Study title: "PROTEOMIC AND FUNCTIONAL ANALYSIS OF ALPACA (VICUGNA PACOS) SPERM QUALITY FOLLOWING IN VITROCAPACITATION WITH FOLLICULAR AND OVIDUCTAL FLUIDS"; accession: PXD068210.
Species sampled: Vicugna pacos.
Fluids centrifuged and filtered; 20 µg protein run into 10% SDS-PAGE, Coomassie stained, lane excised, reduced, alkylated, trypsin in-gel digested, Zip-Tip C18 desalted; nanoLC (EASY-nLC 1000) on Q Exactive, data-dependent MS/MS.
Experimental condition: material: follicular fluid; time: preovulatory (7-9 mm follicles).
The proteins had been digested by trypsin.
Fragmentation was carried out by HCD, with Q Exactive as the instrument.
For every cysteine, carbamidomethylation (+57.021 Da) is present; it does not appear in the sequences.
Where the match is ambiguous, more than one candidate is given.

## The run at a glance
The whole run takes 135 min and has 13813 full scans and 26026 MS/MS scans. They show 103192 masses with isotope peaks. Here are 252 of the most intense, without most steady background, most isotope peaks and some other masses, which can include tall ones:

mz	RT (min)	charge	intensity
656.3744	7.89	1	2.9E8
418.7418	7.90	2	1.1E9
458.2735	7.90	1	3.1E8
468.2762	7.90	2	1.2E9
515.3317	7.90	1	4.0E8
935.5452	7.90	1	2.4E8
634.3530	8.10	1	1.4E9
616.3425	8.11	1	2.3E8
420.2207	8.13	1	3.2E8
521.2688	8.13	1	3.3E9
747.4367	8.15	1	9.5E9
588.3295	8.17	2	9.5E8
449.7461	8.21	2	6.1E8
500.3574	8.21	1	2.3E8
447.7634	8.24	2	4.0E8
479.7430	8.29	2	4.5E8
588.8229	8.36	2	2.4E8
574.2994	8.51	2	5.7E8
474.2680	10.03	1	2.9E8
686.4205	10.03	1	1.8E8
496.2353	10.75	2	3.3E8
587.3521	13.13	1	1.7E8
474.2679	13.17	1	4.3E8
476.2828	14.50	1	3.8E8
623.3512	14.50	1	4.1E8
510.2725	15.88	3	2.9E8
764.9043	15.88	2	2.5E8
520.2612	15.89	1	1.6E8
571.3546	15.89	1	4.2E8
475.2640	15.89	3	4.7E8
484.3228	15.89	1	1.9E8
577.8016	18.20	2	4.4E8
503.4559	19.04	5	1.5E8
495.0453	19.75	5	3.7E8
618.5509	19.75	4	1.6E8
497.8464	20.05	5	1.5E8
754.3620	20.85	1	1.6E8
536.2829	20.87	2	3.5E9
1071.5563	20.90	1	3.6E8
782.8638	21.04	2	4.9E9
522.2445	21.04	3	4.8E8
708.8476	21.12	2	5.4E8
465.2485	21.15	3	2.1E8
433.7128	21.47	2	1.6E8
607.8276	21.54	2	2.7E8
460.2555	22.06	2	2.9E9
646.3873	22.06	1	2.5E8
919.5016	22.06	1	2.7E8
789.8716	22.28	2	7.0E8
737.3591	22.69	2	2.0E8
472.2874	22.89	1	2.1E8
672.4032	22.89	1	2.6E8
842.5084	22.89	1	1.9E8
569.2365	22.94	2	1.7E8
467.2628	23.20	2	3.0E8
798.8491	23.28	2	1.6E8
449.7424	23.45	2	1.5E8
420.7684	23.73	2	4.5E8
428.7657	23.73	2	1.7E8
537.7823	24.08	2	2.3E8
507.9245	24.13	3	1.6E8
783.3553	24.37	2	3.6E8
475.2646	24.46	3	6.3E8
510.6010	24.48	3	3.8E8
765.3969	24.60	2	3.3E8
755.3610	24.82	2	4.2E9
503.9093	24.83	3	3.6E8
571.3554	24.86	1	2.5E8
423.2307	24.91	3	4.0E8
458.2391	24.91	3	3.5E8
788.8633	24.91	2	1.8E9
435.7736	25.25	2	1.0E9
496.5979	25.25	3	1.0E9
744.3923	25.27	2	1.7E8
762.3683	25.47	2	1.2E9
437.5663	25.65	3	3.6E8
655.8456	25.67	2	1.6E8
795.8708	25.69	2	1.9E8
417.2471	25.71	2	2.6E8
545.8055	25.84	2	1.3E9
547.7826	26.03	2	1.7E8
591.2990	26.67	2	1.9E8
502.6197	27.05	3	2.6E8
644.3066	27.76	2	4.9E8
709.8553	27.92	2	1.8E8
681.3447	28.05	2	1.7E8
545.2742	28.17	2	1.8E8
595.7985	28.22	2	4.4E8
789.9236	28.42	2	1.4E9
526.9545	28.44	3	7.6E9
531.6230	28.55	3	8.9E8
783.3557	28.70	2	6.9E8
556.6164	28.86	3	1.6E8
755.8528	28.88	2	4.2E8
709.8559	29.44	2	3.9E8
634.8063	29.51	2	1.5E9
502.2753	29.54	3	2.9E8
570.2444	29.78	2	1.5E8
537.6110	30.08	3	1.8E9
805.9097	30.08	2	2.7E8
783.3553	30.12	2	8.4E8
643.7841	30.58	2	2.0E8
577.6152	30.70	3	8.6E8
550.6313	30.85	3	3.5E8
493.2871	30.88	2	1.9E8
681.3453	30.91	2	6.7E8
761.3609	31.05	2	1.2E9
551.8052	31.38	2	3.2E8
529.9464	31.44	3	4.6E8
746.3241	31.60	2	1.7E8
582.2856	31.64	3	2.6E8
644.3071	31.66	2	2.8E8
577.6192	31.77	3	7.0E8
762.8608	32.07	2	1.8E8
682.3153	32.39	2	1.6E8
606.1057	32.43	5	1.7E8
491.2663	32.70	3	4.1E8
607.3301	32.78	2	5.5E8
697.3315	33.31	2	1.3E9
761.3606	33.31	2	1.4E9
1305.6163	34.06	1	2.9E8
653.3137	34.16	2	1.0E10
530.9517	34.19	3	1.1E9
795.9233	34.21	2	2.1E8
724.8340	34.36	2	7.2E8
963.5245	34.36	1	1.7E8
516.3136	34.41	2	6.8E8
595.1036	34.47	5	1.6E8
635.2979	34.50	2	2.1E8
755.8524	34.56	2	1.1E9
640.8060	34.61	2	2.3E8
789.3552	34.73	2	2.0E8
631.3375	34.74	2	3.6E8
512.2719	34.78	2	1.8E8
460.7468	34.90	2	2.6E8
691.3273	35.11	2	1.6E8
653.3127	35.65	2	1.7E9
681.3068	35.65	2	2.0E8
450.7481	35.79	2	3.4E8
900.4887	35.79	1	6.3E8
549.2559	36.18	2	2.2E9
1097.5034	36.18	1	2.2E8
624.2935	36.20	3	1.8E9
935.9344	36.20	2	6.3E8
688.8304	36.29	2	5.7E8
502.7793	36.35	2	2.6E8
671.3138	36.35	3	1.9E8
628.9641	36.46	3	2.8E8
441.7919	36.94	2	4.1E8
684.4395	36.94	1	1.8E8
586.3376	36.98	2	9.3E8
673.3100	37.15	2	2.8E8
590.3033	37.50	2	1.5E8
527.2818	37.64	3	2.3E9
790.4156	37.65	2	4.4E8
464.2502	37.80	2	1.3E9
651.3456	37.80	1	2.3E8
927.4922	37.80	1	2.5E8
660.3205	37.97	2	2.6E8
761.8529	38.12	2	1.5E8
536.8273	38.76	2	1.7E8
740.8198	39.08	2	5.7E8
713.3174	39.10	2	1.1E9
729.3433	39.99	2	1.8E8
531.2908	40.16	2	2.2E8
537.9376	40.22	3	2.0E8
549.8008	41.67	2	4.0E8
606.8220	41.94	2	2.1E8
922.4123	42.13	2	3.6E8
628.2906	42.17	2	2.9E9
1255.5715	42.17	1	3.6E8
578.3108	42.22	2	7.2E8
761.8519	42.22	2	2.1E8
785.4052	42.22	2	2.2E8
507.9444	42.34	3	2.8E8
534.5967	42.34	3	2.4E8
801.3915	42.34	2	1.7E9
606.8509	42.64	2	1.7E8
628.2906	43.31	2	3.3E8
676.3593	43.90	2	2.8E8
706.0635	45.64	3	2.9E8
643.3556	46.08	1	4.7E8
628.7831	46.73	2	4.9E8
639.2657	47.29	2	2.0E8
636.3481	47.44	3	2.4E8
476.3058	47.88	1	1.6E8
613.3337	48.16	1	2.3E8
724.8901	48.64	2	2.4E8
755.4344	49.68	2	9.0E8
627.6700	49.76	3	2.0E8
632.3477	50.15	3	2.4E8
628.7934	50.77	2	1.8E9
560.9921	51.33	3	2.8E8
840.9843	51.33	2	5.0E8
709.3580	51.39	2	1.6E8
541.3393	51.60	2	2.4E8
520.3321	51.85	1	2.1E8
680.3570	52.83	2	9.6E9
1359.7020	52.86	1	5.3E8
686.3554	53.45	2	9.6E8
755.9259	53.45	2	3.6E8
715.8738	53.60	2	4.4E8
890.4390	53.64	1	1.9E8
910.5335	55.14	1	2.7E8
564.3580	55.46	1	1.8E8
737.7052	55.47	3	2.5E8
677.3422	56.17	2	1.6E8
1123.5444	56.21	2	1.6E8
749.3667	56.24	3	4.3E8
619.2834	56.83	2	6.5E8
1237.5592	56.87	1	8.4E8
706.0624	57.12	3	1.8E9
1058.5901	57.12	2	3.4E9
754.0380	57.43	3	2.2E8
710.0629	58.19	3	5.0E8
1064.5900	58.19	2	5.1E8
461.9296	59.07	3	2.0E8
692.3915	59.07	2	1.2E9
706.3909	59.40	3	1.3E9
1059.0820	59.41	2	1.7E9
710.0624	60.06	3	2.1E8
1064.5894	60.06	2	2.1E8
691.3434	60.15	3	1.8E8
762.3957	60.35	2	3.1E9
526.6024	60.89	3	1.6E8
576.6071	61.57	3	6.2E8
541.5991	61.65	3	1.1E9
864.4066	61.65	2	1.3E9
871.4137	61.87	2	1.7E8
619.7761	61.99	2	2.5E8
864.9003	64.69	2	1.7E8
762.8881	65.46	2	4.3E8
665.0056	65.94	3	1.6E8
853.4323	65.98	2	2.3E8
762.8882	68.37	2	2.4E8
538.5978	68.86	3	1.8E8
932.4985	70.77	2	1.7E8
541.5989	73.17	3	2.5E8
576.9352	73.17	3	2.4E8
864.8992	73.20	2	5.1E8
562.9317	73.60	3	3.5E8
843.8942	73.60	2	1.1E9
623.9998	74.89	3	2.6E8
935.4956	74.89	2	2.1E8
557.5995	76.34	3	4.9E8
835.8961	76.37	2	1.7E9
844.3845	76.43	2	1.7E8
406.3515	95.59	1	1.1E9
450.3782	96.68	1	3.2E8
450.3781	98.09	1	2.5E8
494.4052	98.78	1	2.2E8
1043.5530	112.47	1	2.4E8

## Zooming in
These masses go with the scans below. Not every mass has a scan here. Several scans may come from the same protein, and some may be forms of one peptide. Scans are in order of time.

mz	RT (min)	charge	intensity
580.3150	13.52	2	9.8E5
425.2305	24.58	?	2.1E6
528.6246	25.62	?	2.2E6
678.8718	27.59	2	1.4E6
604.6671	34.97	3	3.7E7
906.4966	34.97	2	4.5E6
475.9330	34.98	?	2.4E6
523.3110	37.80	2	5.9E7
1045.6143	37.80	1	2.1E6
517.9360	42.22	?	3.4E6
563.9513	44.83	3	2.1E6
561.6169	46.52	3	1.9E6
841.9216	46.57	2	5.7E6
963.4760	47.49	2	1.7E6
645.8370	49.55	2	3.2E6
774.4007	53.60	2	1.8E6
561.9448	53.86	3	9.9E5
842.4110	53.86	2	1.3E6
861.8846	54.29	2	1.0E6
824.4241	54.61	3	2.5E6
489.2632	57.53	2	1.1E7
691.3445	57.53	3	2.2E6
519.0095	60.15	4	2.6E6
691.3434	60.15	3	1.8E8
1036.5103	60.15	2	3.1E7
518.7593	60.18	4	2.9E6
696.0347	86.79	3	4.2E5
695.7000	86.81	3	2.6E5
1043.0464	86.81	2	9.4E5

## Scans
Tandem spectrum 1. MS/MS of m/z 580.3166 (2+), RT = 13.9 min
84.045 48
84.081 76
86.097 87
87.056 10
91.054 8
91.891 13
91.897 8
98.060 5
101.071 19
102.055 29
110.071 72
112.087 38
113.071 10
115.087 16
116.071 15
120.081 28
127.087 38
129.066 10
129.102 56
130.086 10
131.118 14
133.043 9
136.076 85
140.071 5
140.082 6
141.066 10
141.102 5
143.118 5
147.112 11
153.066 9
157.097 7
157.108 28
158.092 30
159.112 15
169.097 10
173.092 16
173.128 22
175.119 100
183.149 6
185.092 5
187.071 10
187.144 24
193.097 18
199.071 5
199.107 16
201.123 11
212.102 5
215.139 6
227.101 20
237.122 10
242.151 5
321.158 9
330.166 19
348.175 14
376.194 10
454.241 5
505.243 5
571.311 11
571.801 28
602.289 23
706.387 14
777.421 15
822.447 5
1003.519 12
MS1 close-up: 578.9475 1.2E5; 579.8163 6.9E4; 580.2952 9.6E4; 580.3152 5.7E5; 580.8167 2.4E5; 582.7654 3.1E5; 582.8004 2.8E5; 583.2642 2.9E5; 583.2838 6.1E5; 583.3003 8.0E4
Explained peaks: y1 (175.119), y6 (706.387), y7 (777.421), y9 (1003.519), b4 (454.241), b8 (822.447), y1-18 (157.108), y1-17 (158.092), y2-17 (321.158), p-18^2+ (571.311), p-17^2+ (571.801), immonium L/I (86.097), immonium R-17 (112.087), immonium Y (136.076)
Proposed peptides: {"RPQ(deam)APITGYR": 0.98}

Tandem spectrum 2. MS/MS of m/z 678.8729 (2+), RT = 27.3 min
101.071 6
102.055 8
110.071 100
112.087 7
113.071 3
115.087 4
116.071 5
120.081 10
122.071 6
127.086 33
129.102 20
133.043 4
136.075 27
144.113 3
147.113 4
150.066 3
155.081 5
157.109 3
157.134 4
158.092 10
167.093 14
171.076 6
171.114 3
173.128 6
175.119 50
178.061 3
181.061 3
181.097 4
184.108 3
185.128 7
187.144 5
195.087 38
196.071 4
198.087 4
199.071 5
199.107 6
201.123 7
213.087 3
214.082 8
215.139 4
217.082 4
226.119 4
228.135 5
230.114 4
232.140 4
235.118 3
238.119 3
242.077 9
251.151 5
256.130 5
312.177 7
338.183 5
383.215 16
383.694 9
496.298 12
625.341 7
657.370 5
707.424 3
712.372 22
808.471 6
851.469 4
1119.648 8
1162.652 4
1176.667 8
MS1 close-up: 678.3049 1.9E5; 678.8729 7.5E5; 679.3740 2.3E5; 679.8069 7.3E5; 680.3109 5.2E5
Explained peaks: none
Proposed peptides: no reliable match

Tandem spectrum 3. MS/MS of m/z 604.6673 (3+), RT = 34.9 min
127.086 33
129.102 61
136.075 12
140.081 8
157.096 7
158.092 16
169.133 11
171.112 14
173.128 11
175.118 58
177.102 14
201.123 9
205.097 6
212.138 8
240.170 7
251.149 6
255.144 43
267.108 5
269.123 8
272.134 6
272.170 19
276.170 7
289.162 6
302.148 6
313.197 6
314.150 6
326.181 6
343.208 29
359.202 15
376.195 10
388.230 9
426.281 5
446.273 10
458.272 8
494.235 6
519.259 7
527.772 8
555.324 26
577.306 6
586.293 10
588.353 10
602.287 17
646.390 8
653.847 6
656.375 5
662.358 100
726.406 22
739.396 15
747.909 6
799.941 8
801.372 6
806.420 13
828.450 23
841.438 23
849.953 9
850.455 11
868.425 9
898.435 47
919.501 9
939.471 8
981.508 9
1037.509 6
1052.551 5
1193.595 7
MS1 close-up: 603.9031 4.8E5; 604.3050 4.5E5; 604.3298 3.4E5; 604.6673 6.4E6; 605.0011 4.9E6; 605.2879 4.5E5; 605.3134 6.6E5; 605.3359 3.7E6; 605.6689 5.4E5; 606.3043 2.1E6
Explained peaks: y1 (175.118), y2 (272.170), y3 (343.208), y6 (586.293), y9 (898.435), y10^2+ (527.772), y11^2+ (577.306), y13^2+ (662.358), y14^2+ (726.406), y15^2+ (799.941), y16^2+ (828.450), b1 (157.096), y1-17 (158.092), y2-17 (255.144), y3-17 (326.181), y10-17 (1037.509), y10-17^2+ (519.259), y12-17 (1193.595), y13-17^2+ (653.847), a1 (129.102), internal-LG (171.112), internal-GF-28 (177.102), internal-GF (205.097), internal-FK (276.170), internal-GVR (313.197), internal-LGVR (426.281), internal-GFKL (446.273)
Proposed peptides: {"(carb)-IGFKLGVRPSQGGEAPR": 0.60, "IGFK(carb)LGVRPSQGGEAPR": 0.30}
Positional isomers that this scan does not fully resolve.

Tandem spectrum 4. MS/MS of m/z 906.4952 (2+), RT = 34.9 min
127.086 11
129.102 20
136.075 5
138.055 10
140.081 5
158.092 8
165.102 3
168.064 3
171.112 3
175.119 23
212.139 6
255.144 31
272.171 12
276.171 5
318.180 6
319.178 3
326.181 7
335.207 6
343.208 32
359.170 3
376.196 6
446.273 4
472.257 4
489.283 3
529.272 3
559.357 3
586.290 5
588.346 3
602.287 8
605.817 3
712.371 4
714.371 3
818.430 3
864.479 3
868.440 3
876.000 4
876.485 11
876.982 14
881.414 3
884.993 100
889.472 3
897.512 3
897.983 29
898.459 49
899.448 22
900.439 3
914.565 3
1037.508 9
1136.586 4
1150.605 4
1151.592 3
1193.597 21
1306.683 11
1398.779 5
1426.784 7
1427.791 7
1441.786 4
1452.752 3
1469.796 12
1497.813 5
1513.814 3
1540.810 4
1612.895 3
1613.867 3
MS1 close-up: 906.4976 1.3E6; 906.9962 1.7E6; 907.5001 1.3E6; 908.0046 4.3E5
Explained peaks: none
Proposed peptides: none found

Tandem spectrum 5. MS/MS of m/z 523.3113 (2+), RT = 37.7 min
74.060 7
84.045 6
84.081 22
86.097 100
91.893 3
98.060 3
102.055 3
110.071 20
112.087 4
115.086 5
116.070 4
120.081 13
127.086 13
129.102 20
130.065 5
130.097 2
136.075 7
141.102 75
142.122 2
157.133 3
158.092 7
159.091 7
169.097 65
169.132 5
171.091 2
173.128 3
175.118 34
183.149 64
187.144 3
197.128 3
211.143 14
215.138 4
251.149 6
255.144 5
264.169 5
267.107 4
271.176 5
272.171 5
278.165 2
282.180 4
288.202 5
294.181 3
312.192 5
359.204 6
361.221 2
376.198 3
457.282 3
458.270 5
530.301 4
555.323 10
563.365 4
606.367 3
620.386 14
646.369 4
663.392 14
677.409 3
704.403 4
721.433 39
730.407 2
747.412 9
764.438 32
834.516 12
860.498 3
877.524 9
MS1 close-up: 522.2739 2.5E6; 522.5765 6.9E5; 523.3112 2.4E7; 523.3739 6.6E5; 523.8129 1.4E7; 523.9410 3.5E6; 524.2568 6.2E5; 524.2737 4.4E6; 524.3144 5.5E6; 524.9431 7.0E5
Explained peaks: y1 (175.118), y2 (288.202), y4 (606.367), y5 (663.392), y6 (764.438), y7 (877.524), b2 (169.097), b3 (282.180), y1-17 (158.092), y2-17 (271.176), y5-17 (646.369), y6-17 (747.412), y7-17 (860.498), b3-18 (264.169), a2 (141.102), internal-PI-28 (183.149), internal-IT-28 (187.144), internal-IT-18 (197.128), internal-PI (211.143), internal-IT (215.138), internal-PIT-18 (294.181), internal-PIT (312.192), internal-GFK(carb) (376.198), immonium T (74.060), immonium L/I (86.097), immonium R-17 (112.087), immonium F (120.081)
Proposed peptides: {"APITGFK(carb)IR": 0.85}

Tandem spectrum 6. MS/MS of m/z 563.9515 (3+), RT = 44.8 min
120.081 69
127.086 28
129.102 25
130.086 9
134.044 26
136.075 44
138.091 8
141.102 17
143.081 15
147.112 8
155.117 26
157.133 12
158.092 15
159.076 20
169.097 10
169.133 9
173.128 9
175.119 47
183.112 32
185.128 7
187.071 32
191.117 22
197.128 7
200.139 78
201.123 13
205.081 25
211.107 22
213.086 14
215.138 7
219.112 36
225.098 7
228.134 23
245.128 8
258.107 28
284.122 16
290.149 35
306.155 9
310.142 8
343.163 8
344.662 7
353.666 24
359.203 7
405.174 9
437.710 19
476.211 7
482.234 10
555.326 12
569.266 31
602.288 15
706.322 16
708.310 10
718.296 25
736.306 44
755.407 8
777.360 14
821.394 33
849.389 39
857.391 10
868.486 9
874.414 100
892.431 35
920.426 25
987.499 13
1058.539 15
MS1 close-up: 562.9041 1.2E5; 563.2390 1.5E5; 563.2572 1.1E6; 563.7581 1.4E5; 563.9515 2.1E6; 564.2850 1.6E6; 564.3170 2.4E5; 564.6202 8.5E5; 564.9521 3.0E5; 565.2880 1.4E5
Explained peaks: y1 (175.119), y4 (482.234), y5 (569.266), y6 (706.322), y6^2+ (353.666), y7 (777.360), y8 (874.414), y8^2+ (437.710), y9 (987.499), y10 (1058.539), b2 (228.134), b3 (343.163), y1-17 (158.092), y6-18^2+ (344.662), y8-17 (857.391), b2-17 (211.107), a2 (200.139), internal-PA-28 (141.102), internal-AA (143.081), internal-AL-28 (157.133), internal-DA-28 (159.076), internal-PA (169.097), internal-AL (185.128), internal-DA (187.071), internal-AF-28 (191.117), internal-AF (219.112), internal-HS (225.098), internal-DAA (258.107), internal-AAF (290.149), internal-PAH (306.155), internal-DAAF (405.174), immonium F (120.081), immonium Y (136.075)
Proposed peptides: {"NLDAAFALPAHSYSGR": 0.99}

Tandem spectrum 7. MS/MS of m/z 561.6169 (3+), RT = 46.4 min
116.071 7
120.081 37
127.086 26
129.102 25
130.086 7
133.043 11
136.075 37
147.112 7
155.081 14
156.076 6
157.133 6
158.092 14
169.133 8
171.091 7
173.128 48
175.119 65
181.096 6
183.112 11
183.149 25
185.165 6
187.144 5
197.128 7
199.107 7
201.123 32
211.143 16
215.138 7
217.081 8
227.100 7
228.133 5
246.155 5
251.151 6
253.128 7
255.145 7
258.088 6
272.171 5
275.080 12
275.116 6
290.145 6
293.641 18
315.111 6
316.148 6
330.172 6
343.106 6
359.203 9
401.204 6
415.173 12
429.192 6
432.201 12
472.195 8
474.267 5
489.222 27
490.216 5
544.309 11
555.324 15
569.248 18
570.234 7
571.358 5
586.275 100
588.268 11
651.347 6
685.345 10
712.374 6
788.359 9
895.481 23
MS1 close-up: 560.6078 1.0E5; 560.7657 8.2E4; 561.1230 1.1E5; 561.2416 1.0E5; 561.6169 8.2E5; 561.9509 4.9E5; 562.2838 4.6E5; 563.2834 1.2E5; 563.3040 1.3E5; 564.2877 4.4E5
Explained peaks: y1 (175.119), y3 (432.201), y4 (489.222), y5 (586.275), y5^2+ (293.641), y6 (685.345), y8 (895.481), b2 (201.123), b4 (401.204), b7 (788.359), y1-17 (158.092), y3-17 (415.173), y4-17 (472.195), y5-17 (569.248), b2-18 (183.112), a2 (173.128), internal-PG-28 (127.086), internal-PG (155.081), internal-VP-28 (169.133), internal-LP-28 (183.149), internal-VP (197.128), internal-LP (211.143), internal-NL (228.133), internal-PC (258.088), internal-CN (275.080), internal-GPC (315.111), immonium C(cam) (133.043)
Proposed peptides: {"TVEACNLPIVPGPCR": 0.99}

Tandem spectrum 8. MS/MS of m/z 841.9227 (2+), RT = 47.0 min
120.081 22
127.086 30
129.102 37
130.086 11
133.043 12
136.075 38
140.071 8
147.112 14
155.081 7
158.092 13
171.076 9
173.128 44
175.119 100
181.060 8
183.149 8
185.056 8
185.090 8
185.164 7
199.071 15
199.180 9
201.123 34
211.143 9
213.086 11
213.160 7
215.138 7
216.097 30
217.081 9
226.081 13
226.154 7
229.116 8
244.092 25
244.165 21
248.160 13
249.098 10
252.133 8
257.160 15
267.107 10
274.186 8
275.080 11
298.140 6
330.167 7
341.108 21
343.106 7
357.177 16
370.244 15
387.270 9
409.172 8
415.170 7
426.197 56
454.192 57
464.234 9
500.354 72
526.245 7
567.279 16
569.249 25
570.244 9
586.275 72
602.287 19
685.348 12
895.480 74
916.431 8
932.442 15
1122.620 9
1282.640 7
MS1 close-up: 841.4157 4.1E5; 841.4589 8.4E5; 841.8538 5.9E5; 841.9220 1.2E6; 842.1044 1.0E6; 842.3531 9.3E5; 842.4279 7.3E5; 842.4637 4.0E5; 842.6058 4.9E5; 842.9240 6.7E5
Same neutral mass as scan 7, in a different charge state. Recurring here: scan 7's b2, y1, y5, y6 and y8.
Explained peaks: y1 (175.119), y5 (586.275), y6 (685.348), y8 (895.480), y10 (1122.620), y11 (1282.640), b2 (201.123), b3 (330.167), y1-17 (158.092), y5-17 (569.249), a2 (173.128), internal-PGP (252.133), immonium C(cam) (133.043)
Proposed peptides: {"TVEACNLPIVPGPCR": 0.99}

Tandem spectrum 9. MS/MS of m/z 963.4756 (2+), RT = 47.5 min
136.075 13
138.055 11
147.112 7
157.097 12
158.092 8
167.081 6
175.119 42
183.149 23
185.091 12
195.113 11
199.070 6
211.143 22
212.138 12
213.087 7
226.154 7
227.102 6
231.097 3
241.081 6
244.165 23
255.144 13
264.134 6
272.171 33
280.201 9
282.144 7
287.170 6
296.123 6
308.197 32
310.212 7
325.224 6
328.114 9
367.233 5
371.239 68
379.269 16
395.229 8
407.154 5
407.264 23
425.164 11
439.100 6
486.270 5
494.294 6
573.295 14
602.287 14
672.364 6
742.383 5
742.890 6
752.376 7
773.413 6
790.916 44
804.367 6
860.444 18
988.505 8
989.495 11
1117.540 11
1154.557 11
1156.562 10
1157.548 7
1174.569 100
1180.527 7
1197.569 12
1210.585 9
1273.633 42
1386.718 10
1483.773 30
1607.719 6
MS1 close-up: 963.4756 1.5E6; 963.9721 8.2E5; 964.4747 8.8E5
Explained peaks: y1 (175.119), y2 (272.171), y3 (371.239), y4 (486.270), y5 (573.295), y6 (672.364), y7 (773.413), y8 (860.444), y9 (988.505), y10 (1117.540), y11 (1174.569), y12 (1273.633), y13 (1386.718), y14 (1483.773), y14^2+ (742.383), y15^2+ (790.916), b7 (752.376), y1-17 (158.092), y2-17 (255.144), y11-18 (1156.562), y11-17 (1157.548), b2-18 (241.081), b3-18 (328.114), b4-18 (425.164), a2 (231.097), internal-VG (157.097), internal-SP-18 (167.081), internal-PL-28 (183.149), internal-SP (185.091), internal-PP (195.113), internal-PL (211.143), internal-SPP-18 (264.134), internal-SPP (282.144), internal-PPL (308.197), internal-PLV (310.212), internal-PLVG (367.233), internal-SPPL (395.229), internal-PPLV (407.264), y14^2+ isotope (742.890)
Proposed peptides: {"EESPPLVGQ(deam)QSTVSDVPR": 0.60, "EESPPLVGQQ(deam)STVSDVPR": 0.40}
Positional isomers that this scan does not fully resolve.

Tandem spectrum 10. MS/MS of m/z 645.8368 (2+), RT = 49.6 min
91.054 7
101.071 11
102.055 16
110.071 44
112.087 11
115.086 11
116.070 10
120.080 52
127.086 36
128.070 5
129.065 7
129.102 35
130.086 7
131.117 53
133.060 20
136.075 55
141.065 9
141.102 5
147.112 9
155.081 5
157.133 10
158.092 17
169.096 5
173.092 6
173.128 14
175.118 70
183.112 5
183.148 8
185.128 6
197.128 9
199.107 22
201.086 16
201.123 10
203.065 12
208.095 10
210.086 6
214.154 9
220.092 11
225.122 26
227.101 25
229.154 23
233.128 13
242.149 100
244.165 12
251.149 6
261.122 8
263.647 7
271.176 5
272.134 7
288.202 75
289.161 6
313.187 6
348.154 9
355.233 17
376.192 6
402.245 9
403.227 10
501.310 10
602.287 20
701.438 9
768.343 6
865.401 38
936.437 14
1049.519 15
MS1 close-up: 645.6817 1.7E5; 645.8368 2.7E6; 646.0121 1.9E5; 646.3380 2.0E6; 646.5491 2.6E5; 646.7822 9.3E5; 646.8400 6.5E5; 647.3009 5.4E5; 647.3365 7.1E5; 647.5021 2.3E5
Explained peaks: y1 (175.118), y2 (288.202), y3 (403.227), y6 (768.343), y7 (865.401), y8 (936.437), y9 (1049.519), b2 (242.149), b3 (355.233), y1-17 (158.092), y2-17 (271.176), b2-17 (225.122), a2 (214.154), internal-AP-28 (141.102), internal-LA-28 (157.133), internal-AP (169.096), internal-LA (185.128), internal-SD (203.065), internal-PY-28 (233.128), internal-PY (261.122), internal-QLA (313.187), internal-PYS (348.154), immonium Q (101.071), immonium R-17 (112.087), immonium Y (136.075)
Proposed peptides: {"LQLAPYSDDLR": 0.99}

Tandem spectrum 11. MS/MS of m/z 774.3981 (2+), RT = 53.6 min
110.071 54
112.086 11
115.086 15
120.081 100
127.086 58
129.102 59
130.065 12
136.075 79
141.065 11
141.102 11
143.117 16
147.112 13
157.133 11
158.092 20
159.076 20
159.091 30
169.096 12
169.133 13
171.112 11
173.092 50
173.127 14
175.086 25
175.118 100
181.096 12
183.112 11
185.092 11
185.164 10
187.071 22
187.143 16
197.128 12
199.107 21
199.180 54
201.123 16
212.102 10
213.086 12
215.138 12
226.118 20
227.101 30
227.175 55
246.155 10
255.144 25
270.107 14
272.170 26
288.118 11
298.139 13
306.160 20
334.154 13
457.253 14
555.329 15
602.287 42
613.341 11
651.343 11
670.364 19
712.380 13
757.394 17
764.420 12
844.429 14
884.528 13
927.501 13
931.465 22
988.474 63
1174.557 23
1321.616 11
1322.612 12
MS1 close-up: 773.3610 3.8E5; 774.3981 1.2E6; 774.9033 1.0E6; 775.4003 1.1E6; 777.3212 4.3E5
Explained peaks: y1 (175.118), y2 (272.170), y4 (457.253), y6 (613.341), y7 (670.364), y8 (757.394), y9 (844.429), y10 (931.465), y11 (988.474), y12 (1174.557), y13 (1321.616), b2 (227.175), y1-17 (158.092), y2-17 (255.144), a2 (199.180), immonium R-17 (112.086), immonium F (120.081), immonium W (159.091), y13 isotope (1322.612)
Proposed peptides: {"ILFWGSSSGGVGQPR": 0.99}

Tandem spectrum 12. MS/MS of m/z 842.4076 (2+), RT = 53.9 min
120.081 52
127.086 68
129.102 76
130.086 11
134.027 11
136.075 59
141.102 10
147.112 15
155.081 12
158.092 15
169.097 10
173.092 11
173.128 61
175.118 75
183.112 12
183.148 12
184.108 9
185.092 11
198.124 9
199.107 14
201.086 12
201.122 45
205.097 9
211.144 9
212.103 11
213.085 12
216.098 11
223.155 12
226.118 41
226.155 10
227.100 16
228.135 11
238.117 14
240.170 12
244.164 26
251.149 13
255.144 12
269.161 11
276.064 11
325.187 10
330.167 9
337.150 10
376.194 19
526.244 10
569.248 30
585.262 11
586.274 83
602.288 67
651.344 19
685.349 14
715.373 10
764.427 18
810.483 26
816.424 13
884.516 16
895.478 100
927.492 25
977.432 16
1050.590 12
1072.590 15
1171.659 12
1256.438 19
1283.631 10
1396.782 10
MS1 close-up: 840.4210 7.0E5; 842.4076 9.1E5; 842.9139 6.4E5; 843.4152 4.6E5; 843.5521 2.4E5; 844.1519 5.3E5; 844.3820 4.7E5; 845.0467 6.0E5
Against scan 8, the neutral mass is about 0.97 Da heavier. The peaks in common include that scan's b2, b3, y1, y5, y6 and y8.
Explained peaks: y1 (175.118), y5 (586.274), y6 (685.349), y8 (895.478), b2 (201.122), b3 (330.167), y1-17 (158.092), y5-17 (569.248), b2-18 (183.112), a2 (173.128)
Proposed peptides: {"TVEACN(deam)LPIVPGPCR": 0.85}

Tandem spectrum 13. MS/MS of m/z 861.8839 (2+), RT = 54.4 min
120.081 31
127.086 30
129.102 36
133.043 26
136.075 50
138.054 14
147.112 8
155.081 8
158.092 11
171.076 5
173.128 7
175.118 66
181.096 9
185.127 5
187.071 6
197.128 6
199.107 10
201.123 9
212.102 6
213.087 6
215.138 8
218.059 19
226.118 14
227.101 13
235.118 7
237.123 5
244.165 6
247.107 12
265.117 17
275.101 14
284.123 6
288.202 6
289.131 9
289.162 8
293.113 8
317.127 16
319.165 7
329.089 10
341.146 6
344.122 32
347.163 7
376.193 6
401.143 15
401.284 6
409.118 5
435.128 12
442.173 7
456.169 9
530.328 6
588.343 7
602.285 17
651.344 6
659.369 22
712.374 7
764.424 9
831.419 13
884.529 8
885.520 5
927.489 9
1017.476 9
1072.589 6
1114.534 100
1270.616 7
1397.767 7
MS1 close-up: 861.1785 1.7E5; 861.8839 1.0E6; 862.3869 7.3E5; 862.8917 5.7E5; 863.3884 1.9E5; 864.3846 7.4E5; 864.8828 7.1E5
Explained peaks: y1 (175.118), y2 (288.202), y3 (401.284), y4 (530.328), y5 (659.369), y7 (831.419), y9 (1017.476), y10 (1114.534), y12 (1270.616), b2 (293.113), y1-17 (158.092), b2-18 (275.101), b3-18 (435.128), a2 (265.117), internal-PGE (284.123), internal-CGV (317.127), internal-PGEG (341.146), internal-PGEGD (456.169), immonium C(cam) (133.043), immonium Y (136.075)
Proposed peptides: {"EYCGVPGEGDEELLR": 0.99}

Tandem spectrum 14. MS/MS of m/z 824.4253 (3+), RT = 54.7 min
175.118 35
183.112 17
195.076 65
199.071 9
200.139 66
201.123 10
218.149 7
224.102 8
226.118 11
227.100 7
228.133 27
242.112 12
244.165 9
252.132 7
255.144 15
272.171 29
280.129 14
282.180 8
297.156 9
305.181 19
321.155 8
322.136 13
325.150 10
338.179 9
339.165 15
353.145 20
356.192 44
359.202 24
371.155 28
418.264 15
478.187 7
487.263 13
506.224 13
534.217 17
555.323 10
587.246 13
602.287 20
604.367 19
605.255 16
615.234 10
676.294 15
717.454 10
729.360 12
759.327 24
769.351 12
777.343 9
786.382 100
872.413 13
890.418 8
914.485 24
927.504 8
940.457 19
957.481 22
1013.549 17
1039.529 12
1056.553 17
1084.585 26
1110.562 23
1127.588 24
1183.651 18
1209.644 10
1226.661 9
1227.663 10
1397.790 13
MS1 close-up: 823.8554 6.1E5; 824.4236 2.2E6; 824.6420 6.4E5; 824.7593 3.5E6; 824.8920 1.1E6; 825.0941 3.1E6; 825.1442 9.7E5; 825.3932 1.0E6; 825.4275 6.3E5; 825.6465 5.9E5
Explained peaks: y1 (175.118), y2 (272.171), y3 (359.202), y4 (487.263), y6 (729.360), y7 (786.382), y8 (957.481), y9 (1056.553), y10 (1127.588), y11 (1226.661), b2 (228.133), b3 (356.192), y2-17 (255.144), y7-17 (769.351), y8-17 (940.457), y9-17 (1039.529), y10-17 (1110.562), b3-18 (338.179), b3-17 (339.165), a2 (200.139), internal-PGS-18 (224.102), internal-QP (226.118), internal-PGS (242.112), internal-PGSE (371.155), internal-PGSEY (534.217), internal-PGSEYA (605.255), y11 isotope (1227.663)
Proposed peptides: {"NLQPGSEYAATLVAVK(carb)GNQQSPR": 0.90}

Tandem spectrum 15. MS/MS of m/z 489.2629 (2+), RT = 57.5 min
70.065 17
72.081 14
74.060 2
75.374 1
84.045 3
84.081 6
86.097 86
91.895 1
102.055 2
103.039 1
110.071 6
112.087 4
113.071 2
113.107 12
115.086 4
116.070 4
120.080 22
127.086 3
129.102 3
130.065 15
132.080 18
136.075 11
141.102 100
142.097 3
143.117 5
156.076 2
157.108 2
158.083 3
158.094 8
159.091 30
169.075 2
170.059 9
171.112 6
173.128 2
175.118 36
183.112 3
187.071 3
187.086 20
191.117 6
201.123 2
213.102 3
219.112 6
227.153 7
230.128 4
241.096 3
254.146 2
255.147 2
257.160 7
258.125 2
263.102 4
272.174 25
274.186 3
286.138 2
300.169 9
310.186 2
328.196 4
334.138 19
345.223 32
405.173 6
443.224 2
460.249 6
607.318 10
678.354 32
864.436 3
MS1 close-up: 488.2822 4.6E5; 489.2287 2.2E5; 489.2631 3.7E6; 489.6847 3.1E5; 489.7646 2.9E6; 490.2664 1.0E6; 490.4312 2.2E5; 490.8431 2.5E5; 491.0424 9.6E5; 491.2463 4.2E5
Explained peaks: y1 (175.118), y2 (274.186), y3 (345.223), y4 (460.249), y5 (607.318), y6 (678.354), y7 (864.436), b2 (300.169), y1-18 (157.108), y1-17 (158.094), y2-17 (257.160), y3-17 (328.196), y4-17 (443.224), a2 (272.174), internal-AV-28 (143.117), internal-AV (171.112), internal-DA (187.071), internal-AF-28 (191.117), internal-AF (219.112), internal-WA-28 (230.128), internal-WA (258.125), internal-FD (263.102), internal-DAV (286.138), internal-AFD (334.138), internal-AFDA (405.173), immonium V (72.081), immonium L/I (86.097), immonium R-17 (112.087), immonium F (120.080), immonium W (159.091)
Proposed peptides: {"LWAFDAVR": 0.99}

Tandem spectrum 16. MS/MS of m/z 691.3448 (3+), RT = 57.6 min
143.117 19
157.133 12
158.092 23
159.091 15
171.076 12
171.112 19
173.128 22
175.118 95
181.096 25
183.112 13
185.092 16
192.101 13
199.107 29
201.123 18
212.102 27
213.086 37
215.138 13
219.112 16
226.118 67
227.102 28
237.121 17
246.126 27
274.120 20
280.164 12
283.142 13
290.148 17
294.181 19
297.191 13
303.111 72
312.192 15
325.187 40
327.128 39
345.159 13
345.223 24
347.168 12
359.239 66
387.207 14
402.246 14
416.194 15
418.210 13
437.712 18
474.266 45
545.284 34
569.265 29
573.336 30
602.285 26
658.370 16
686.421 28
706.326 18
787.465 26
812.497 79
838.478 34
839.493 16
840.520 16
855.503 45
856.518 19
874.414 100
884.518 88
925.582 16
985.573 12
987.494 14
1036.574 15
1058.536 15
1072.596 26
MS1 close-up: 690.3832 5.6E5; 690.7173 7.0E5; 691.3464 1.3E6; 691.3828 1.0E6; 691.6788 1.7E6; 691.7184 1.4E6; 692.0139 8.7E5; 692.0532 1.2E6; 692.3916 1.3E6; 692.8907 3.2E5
Against scan 6, the neutral mass is about 382.18 Da heavier. Shared peaks include scan 6's y1, y5, y6, y8, y8^2+, y9 and y10.
Explained peaks: y1 (175.118), y5 (569.265), y6 (706.326), y8 (874.414), y8^2+ (437.712), y9 (987.494), y10 (1058.536), b2 (171.112), y1-17 (158.092), a2 (143.117), internal-AAF (290.148), internal-PDN (327.128)
Proposed peptides: {"GIPDNLDAAFALPAHSYSGR": 0.90}

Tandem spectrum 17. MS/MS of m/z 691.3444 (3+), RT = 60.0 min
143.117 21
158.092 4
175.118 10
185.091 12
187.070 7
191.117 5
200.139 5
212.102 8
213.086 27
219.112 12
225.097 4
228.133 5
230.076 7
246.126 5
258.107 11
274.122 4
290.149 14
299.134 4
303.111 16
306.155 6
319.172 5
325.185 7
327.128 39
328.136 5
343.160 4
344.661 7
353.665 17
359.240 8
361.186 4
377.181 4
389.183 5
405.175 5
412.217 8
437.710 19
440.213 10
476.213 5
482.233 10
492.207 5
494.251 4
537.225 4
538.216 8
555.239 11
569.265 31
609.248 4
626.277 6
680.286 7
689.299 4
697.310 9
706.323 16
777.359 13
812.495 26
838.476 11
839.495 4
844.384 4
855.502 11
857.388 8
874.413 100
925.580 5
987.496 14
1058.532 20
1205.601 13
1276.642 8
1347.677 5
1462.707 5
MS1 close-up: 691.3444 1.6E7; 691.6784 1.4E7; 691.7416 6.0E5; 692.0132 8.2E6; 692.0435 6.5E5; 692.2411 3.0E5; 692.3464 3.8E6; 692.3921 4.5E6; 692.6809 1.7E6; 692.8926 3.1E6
The same precursor as scan 16, but 2 min later. The peaks in common include scan 16's y1, y5, y6, y8, y8^2+, y9 and y10.
Explained peaks: y1 (175.118), y3 (319.172), y4 (482.233), y5 (569.265), y6 (706.323), y6^2+ (353.665), y7 (777.359), y7^2+ (389.183), y8 (874.413), y8^2+ (437.710), y9 (987.496), y9^2+ (494.251), y10 (1058.532), y11 (1205.601), y12 (1276.642), y13 (1347.677), y14 (1462.707), y1-17 (158.092), y6-17 (689.299), y6-18^2+ (344.661), y8-17 (857.388), a2 (143.117), internal-PD-28 (185.091), internal-DA (187.070), internal-AF-28 (191.117), internal-NL-28 (200.139), internal-PD (213.086), internal-AF (219.112), internal-HS (225.097), internal-NL (228.133), internal-DN (230.076), internal-DAA (258.107), internal-AAF (290.149), internal-PAH (306.155), internal-PDN (327.128), internal-DNL (343.160), internal-AAFA (361.186), internal-DAAF (405.175), internal-IPDN (440.213), internal-PDNLD (555.239), internal-PDNLDA (626.277)
Proposed peptides: {"GIPDNLDAAFALPAHSYSGR": 0.99}

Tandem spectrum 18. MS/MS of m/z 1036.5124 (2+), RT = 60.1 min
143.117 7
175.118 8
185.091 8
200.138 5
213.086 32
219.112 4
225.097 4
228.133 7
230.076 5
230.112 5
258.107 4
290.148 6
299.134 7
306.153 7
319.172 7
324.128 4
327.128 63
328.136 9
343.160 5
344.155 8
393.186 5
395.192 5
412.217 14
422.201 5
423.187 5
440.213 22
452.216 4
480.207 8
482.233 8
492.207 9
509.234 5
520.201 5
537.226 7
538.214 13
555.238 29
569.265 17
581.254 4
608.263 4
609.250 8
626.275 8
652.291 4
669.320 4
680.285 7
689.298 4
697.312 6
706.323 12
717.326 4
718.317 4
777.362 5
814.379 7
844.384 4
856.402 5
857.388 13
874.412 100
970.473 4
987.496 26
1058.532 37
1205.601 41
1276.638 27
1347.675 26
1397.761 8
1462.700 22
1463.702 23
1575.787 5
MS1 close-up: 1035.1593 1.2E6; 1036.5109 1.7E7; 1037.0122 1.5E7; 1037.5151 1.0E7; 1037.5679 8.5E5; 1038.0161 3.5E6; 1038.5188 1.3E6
Same neutral mass as scan 17, in a different charge state and at about the same time. The peaks in common include scan 17's y7, y8, y9, y10, y11, y12, y13 and y14.
Explained peaks: y1 (175.118), y3 (319.172), y4 (482.233), y5 (569.265), y6 (706.323), y7 (777.362), y8 (874.412), y9 (987.496), y10 (1058.532), y11 (1205.601), y12 (1276.638), y13 (1347.675), y14 (1462.700), y15 (1575.787), y6-17 (689.298), y8-18 (856.402), y8-17 (857.388), y9-17 (970.473), b5-17 (480.207), a2 (143.117), internal-PD-28 (185.091), internal-NL-28 (200.138), internal-PD (213.086), internal-AF (219.112), internal-HS (225.097), internal-NL (228.133), internal-DN (230.076), internal-DAA (258.107), internal-AAF (290.148), internal-PAH (306.153), internal-PDN (327.128), internal-DNL (343.160), internal-PAHS (393.186), internal-IPDN (440.213), internal-PDNLD (555.238), internal-PDNLDA (626.275), y14 isotope (1463.702)
Proposed peptides: {"GIPDNLDAAFALPAHSYSGR": 0.99}

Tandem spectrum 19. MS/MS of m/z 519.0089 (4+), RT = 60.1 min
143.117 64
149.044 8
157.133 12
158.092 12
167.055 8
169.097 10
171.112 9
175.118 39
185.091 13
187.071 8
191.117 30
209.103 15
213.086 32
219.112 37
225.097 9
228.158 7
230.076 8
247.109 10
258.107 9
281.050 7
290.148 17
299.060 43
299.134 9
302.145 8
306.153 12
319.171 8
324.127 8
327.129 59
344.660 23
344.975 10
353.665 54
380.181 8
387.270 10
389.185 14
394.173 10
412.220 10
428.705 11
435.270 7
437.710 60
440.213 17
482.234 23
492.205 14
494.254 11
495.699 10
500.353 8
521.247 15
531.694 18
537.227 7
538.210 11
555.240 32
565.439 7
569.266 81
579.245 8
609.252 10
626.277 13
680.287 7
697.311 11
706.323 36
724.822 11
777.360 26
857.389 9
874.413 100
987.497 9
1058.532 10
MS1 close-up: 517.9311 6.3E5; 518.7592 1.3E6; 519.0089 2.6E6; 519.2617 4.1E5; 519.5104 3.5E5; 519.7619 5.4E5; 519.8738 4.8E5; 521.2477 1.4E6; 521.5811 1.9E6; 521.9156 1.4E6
Explained peaks: y1 (175.118), y3 (319.171), y4 (482.234), y5 (569.266), y6 (706.323), y6^2+ (353.665), y7 (777.360), y7^2+ (389.185), y8 (874.413), y8^2+ (437.710), y9 (987.497), y9^2+ (494.254), y10 (1058.532), b2 (171.112), y1-17 (158.092), y3-17 (302.145), y6-18^2+ (344.660), y7-18^2+ (380.181), y8-17 (857.389), y8-18^2+ (428.705), a2 (143.117), internal-PA (169.097), internal-PD-28 (185.091), internal-DA (187.071), internal-AF-28 (191.117), internal-AH (209.103), internal-PD (213.086), internal-AF (219.112), internal-HS (225.097), internal-DN (230.076), internal-DAA (258.107), internal-AAF (290.148), internal-PAH (306.153), internal-PDN (327.129), internal-IPDN (440.213), internal-PDNLD (555.240), internal-PDNLDA (626.277)
Proposed peptides: {"GIPDNLDAAFALPAHSYSGR via the M+1 peak": 0.75, "GIPDN(deam)LDAAFALPAHSYSGR": 0.20}
Deamidation and a 13C precursor both add about 1 Da.

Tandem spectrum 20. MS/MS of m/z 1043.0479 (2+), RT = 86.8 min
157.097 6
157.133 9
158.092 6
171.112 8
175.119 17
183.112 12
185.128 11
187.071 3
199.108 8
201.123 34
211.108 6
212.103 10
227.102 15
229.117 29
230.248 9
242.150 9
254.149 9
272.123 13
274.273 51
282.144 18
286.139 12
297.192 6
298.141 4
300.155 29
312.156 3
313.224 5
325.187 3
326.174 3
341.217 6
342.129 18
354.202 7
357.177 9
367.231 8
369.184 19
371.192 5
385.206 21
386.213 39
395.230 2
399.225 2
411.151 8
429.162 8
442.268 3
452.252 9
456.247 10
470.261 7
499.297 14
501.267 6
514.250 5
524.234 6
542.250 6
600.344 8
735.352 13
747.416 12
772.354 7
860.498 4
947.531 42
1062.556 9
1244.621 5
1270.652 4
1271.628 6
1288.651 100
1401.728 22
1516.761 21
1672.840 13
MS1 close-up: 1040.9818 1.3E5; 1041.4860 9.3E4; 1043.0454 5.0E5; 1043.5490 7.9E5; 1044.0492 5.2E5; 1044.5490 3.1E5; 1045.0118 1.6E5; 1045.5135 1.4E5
Explained peaks: y1 (175.119), y3 (386.213), y4 (499.297), y5 (600.344), y6 (747.416), y7 (860.498), y8 (947.531), y9 (1062.556), y11 (1288.651), y12 (1401.728), y13 (1516.761), y15 (1672.840), b2 (229.117), b3 (300.155), b5 (470.261), y1-17 (158.092), y3-17 (369.184), y11-18 (1270.652), y11-17 (1271.628), b2-18 (211.108), b3-18 (282.144), b4-18 (395.230), b5-18 (452.252), a2 (201.123), a5 (442.268), internal-GV (157.097), internal-AL-28 (157.133), internal-VA (171.112), internal-AL (185.128), internal-PE-28 (199.108), internal-PN (212.103), internal-PE (227.102), internal-ALG (242.150), internal-GVD (272.123), internal-LPN (325.187), internal-VALG (341.217), internal-PED (342.129), internal-LGVD (385.206), internal-PEDS (429.162)
Proposed peptides: {"EVALGVDIPEDSIFTLPNR": 0.99}

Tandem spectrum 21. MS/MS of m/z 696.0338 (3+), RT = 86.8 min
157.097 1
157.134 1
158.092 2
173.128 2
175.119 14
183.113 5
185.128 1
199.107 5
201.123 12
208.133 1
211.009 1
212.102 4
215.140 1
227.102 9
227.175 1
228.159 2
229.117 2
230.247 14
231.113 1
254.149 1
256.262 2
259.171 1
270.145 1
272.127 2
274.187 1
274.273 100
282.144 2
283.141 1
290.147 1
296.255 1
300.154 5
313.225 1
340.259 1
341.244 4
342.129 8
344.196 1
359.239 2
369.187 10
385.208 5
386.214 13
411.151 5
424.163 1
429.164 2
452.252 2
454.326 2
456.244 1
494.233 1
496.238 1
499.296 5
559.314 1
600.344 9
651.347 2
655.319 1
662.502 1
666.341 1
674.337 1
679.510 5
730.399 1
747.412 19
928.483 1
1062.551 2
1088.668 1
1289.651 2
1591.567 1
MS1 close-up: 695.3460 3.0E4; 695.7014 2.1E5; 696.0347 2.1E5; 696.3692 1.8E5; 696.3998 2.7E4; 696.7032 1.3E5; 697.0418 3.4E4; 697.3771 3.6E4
Explained peaks: y1 (175.119), y3 (386.214), y4 (499.296), y5 (600.344), y6 (747.412), y9 (1062.551), b2 (229.117), b3 (300.154), y1-17 (158.092), y3-17 (369.187), b3-18 (282.144), b5-18 (452.252), b7-18 (666.341), a2 (201.123), internal-PED (342.129), internal-LGVD (385.208)
Proposed peptides: {"EVALGVDIPEDSIFTLPNR via the M+1 peak": 0.90}

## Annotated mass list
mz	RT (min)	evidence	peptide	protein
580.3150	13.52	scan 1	RPQ(deam)APITGYR	FN1
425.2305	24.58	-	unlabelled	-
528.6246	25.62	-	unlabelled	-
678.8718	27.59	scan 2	unlabelled	-
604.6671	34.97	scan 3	(carb)-IGFKLGVRPSQGGEAPR (site uncertain)	FN1
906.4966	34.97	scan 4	unlabelled	-
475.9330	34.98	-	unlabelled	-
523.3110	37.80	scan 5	APITGFK(carb)IR	FN1
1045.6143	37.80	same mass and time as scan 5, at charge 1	APITGFK(carb)IR	FN1
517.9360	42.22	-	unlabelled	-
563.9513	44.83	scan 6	NLDAAFALPAHSYSGR	VTN
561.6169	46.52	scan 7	TVEACNLPIVPGPCR	AMBP
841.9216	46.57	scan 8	TVEACNLPIVPGPCR	AMBP
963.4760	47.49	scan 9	EESPPLVGQ(deam)QSTVSDVPR (site uncertain)	FN1
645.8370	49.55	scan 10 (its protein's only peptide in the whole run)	LQLAPYSDDLR	APOA1 (rests on one peptide)
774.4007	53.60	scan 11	ILFWGSSSGGVGQPR	VTN
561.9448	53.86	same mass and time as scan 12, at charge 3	TVEACN(deam)LPIVPGPCR	AMBP
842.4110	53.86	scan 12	TVEACN(deam)LPIVPGPCR	AMBP
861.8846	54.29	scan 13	EYCGVPGEGDEELLR	AMBP
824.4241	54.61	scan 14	NLQPGSEYAATLVAVK(carb)GNQQSPR	FN1
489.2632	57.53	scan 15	LWAFDAVR	AMBP
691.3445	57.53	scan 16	GIPDNLDAAFALPAHSYSGR	VTN
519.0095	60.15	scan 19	GIPDNLDAAFALPAHSYSGR via the M+1 peak (uncertain)	VTN
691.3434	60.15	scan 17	GIPDNLDAAFALPAHSYSGR	VTN
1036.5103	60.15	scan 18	GIPDNLDAAFALPAHSYSGR	VTN
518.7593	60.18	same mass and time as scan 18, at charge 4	GIPDNLDAAFALPAHSYSGR	VTN
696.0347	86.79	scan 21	EVALGVDIPEDSIFTLPNR via the M+1 peak	AMBP
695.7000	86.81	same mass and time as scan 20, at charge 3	EVALGVDIPEDSIFTLPNR	AMBP
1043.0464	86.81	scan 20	EVALGVDIPEDSIFTLPNR	AMBP

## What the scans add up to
- Scans 1, 3, 5, 9 and 14: 5 peptides of Fibronectin (FN1, A0A6I9IDC7). These scans cover residues 833-842, 1055-1077, 1113-1129, 1474-1482 and 1526-1543 of its 2477 residues.
- Scans 6, 11, 16, 17, 18 and 19: 3 peptides of Vitronectin (VTN, A0A6J0AW18). These scans cover residues 271-290 and 341-355 of its 501 residues.
- Scans 7, 8, 12, 13, 15, 20 and 21: 4 peptides of Protein AMBP (AMBP, A0A6I9IF74). These scans cover residues 167-185, 283-297, 302-309 and 335-349 of its 352 residues.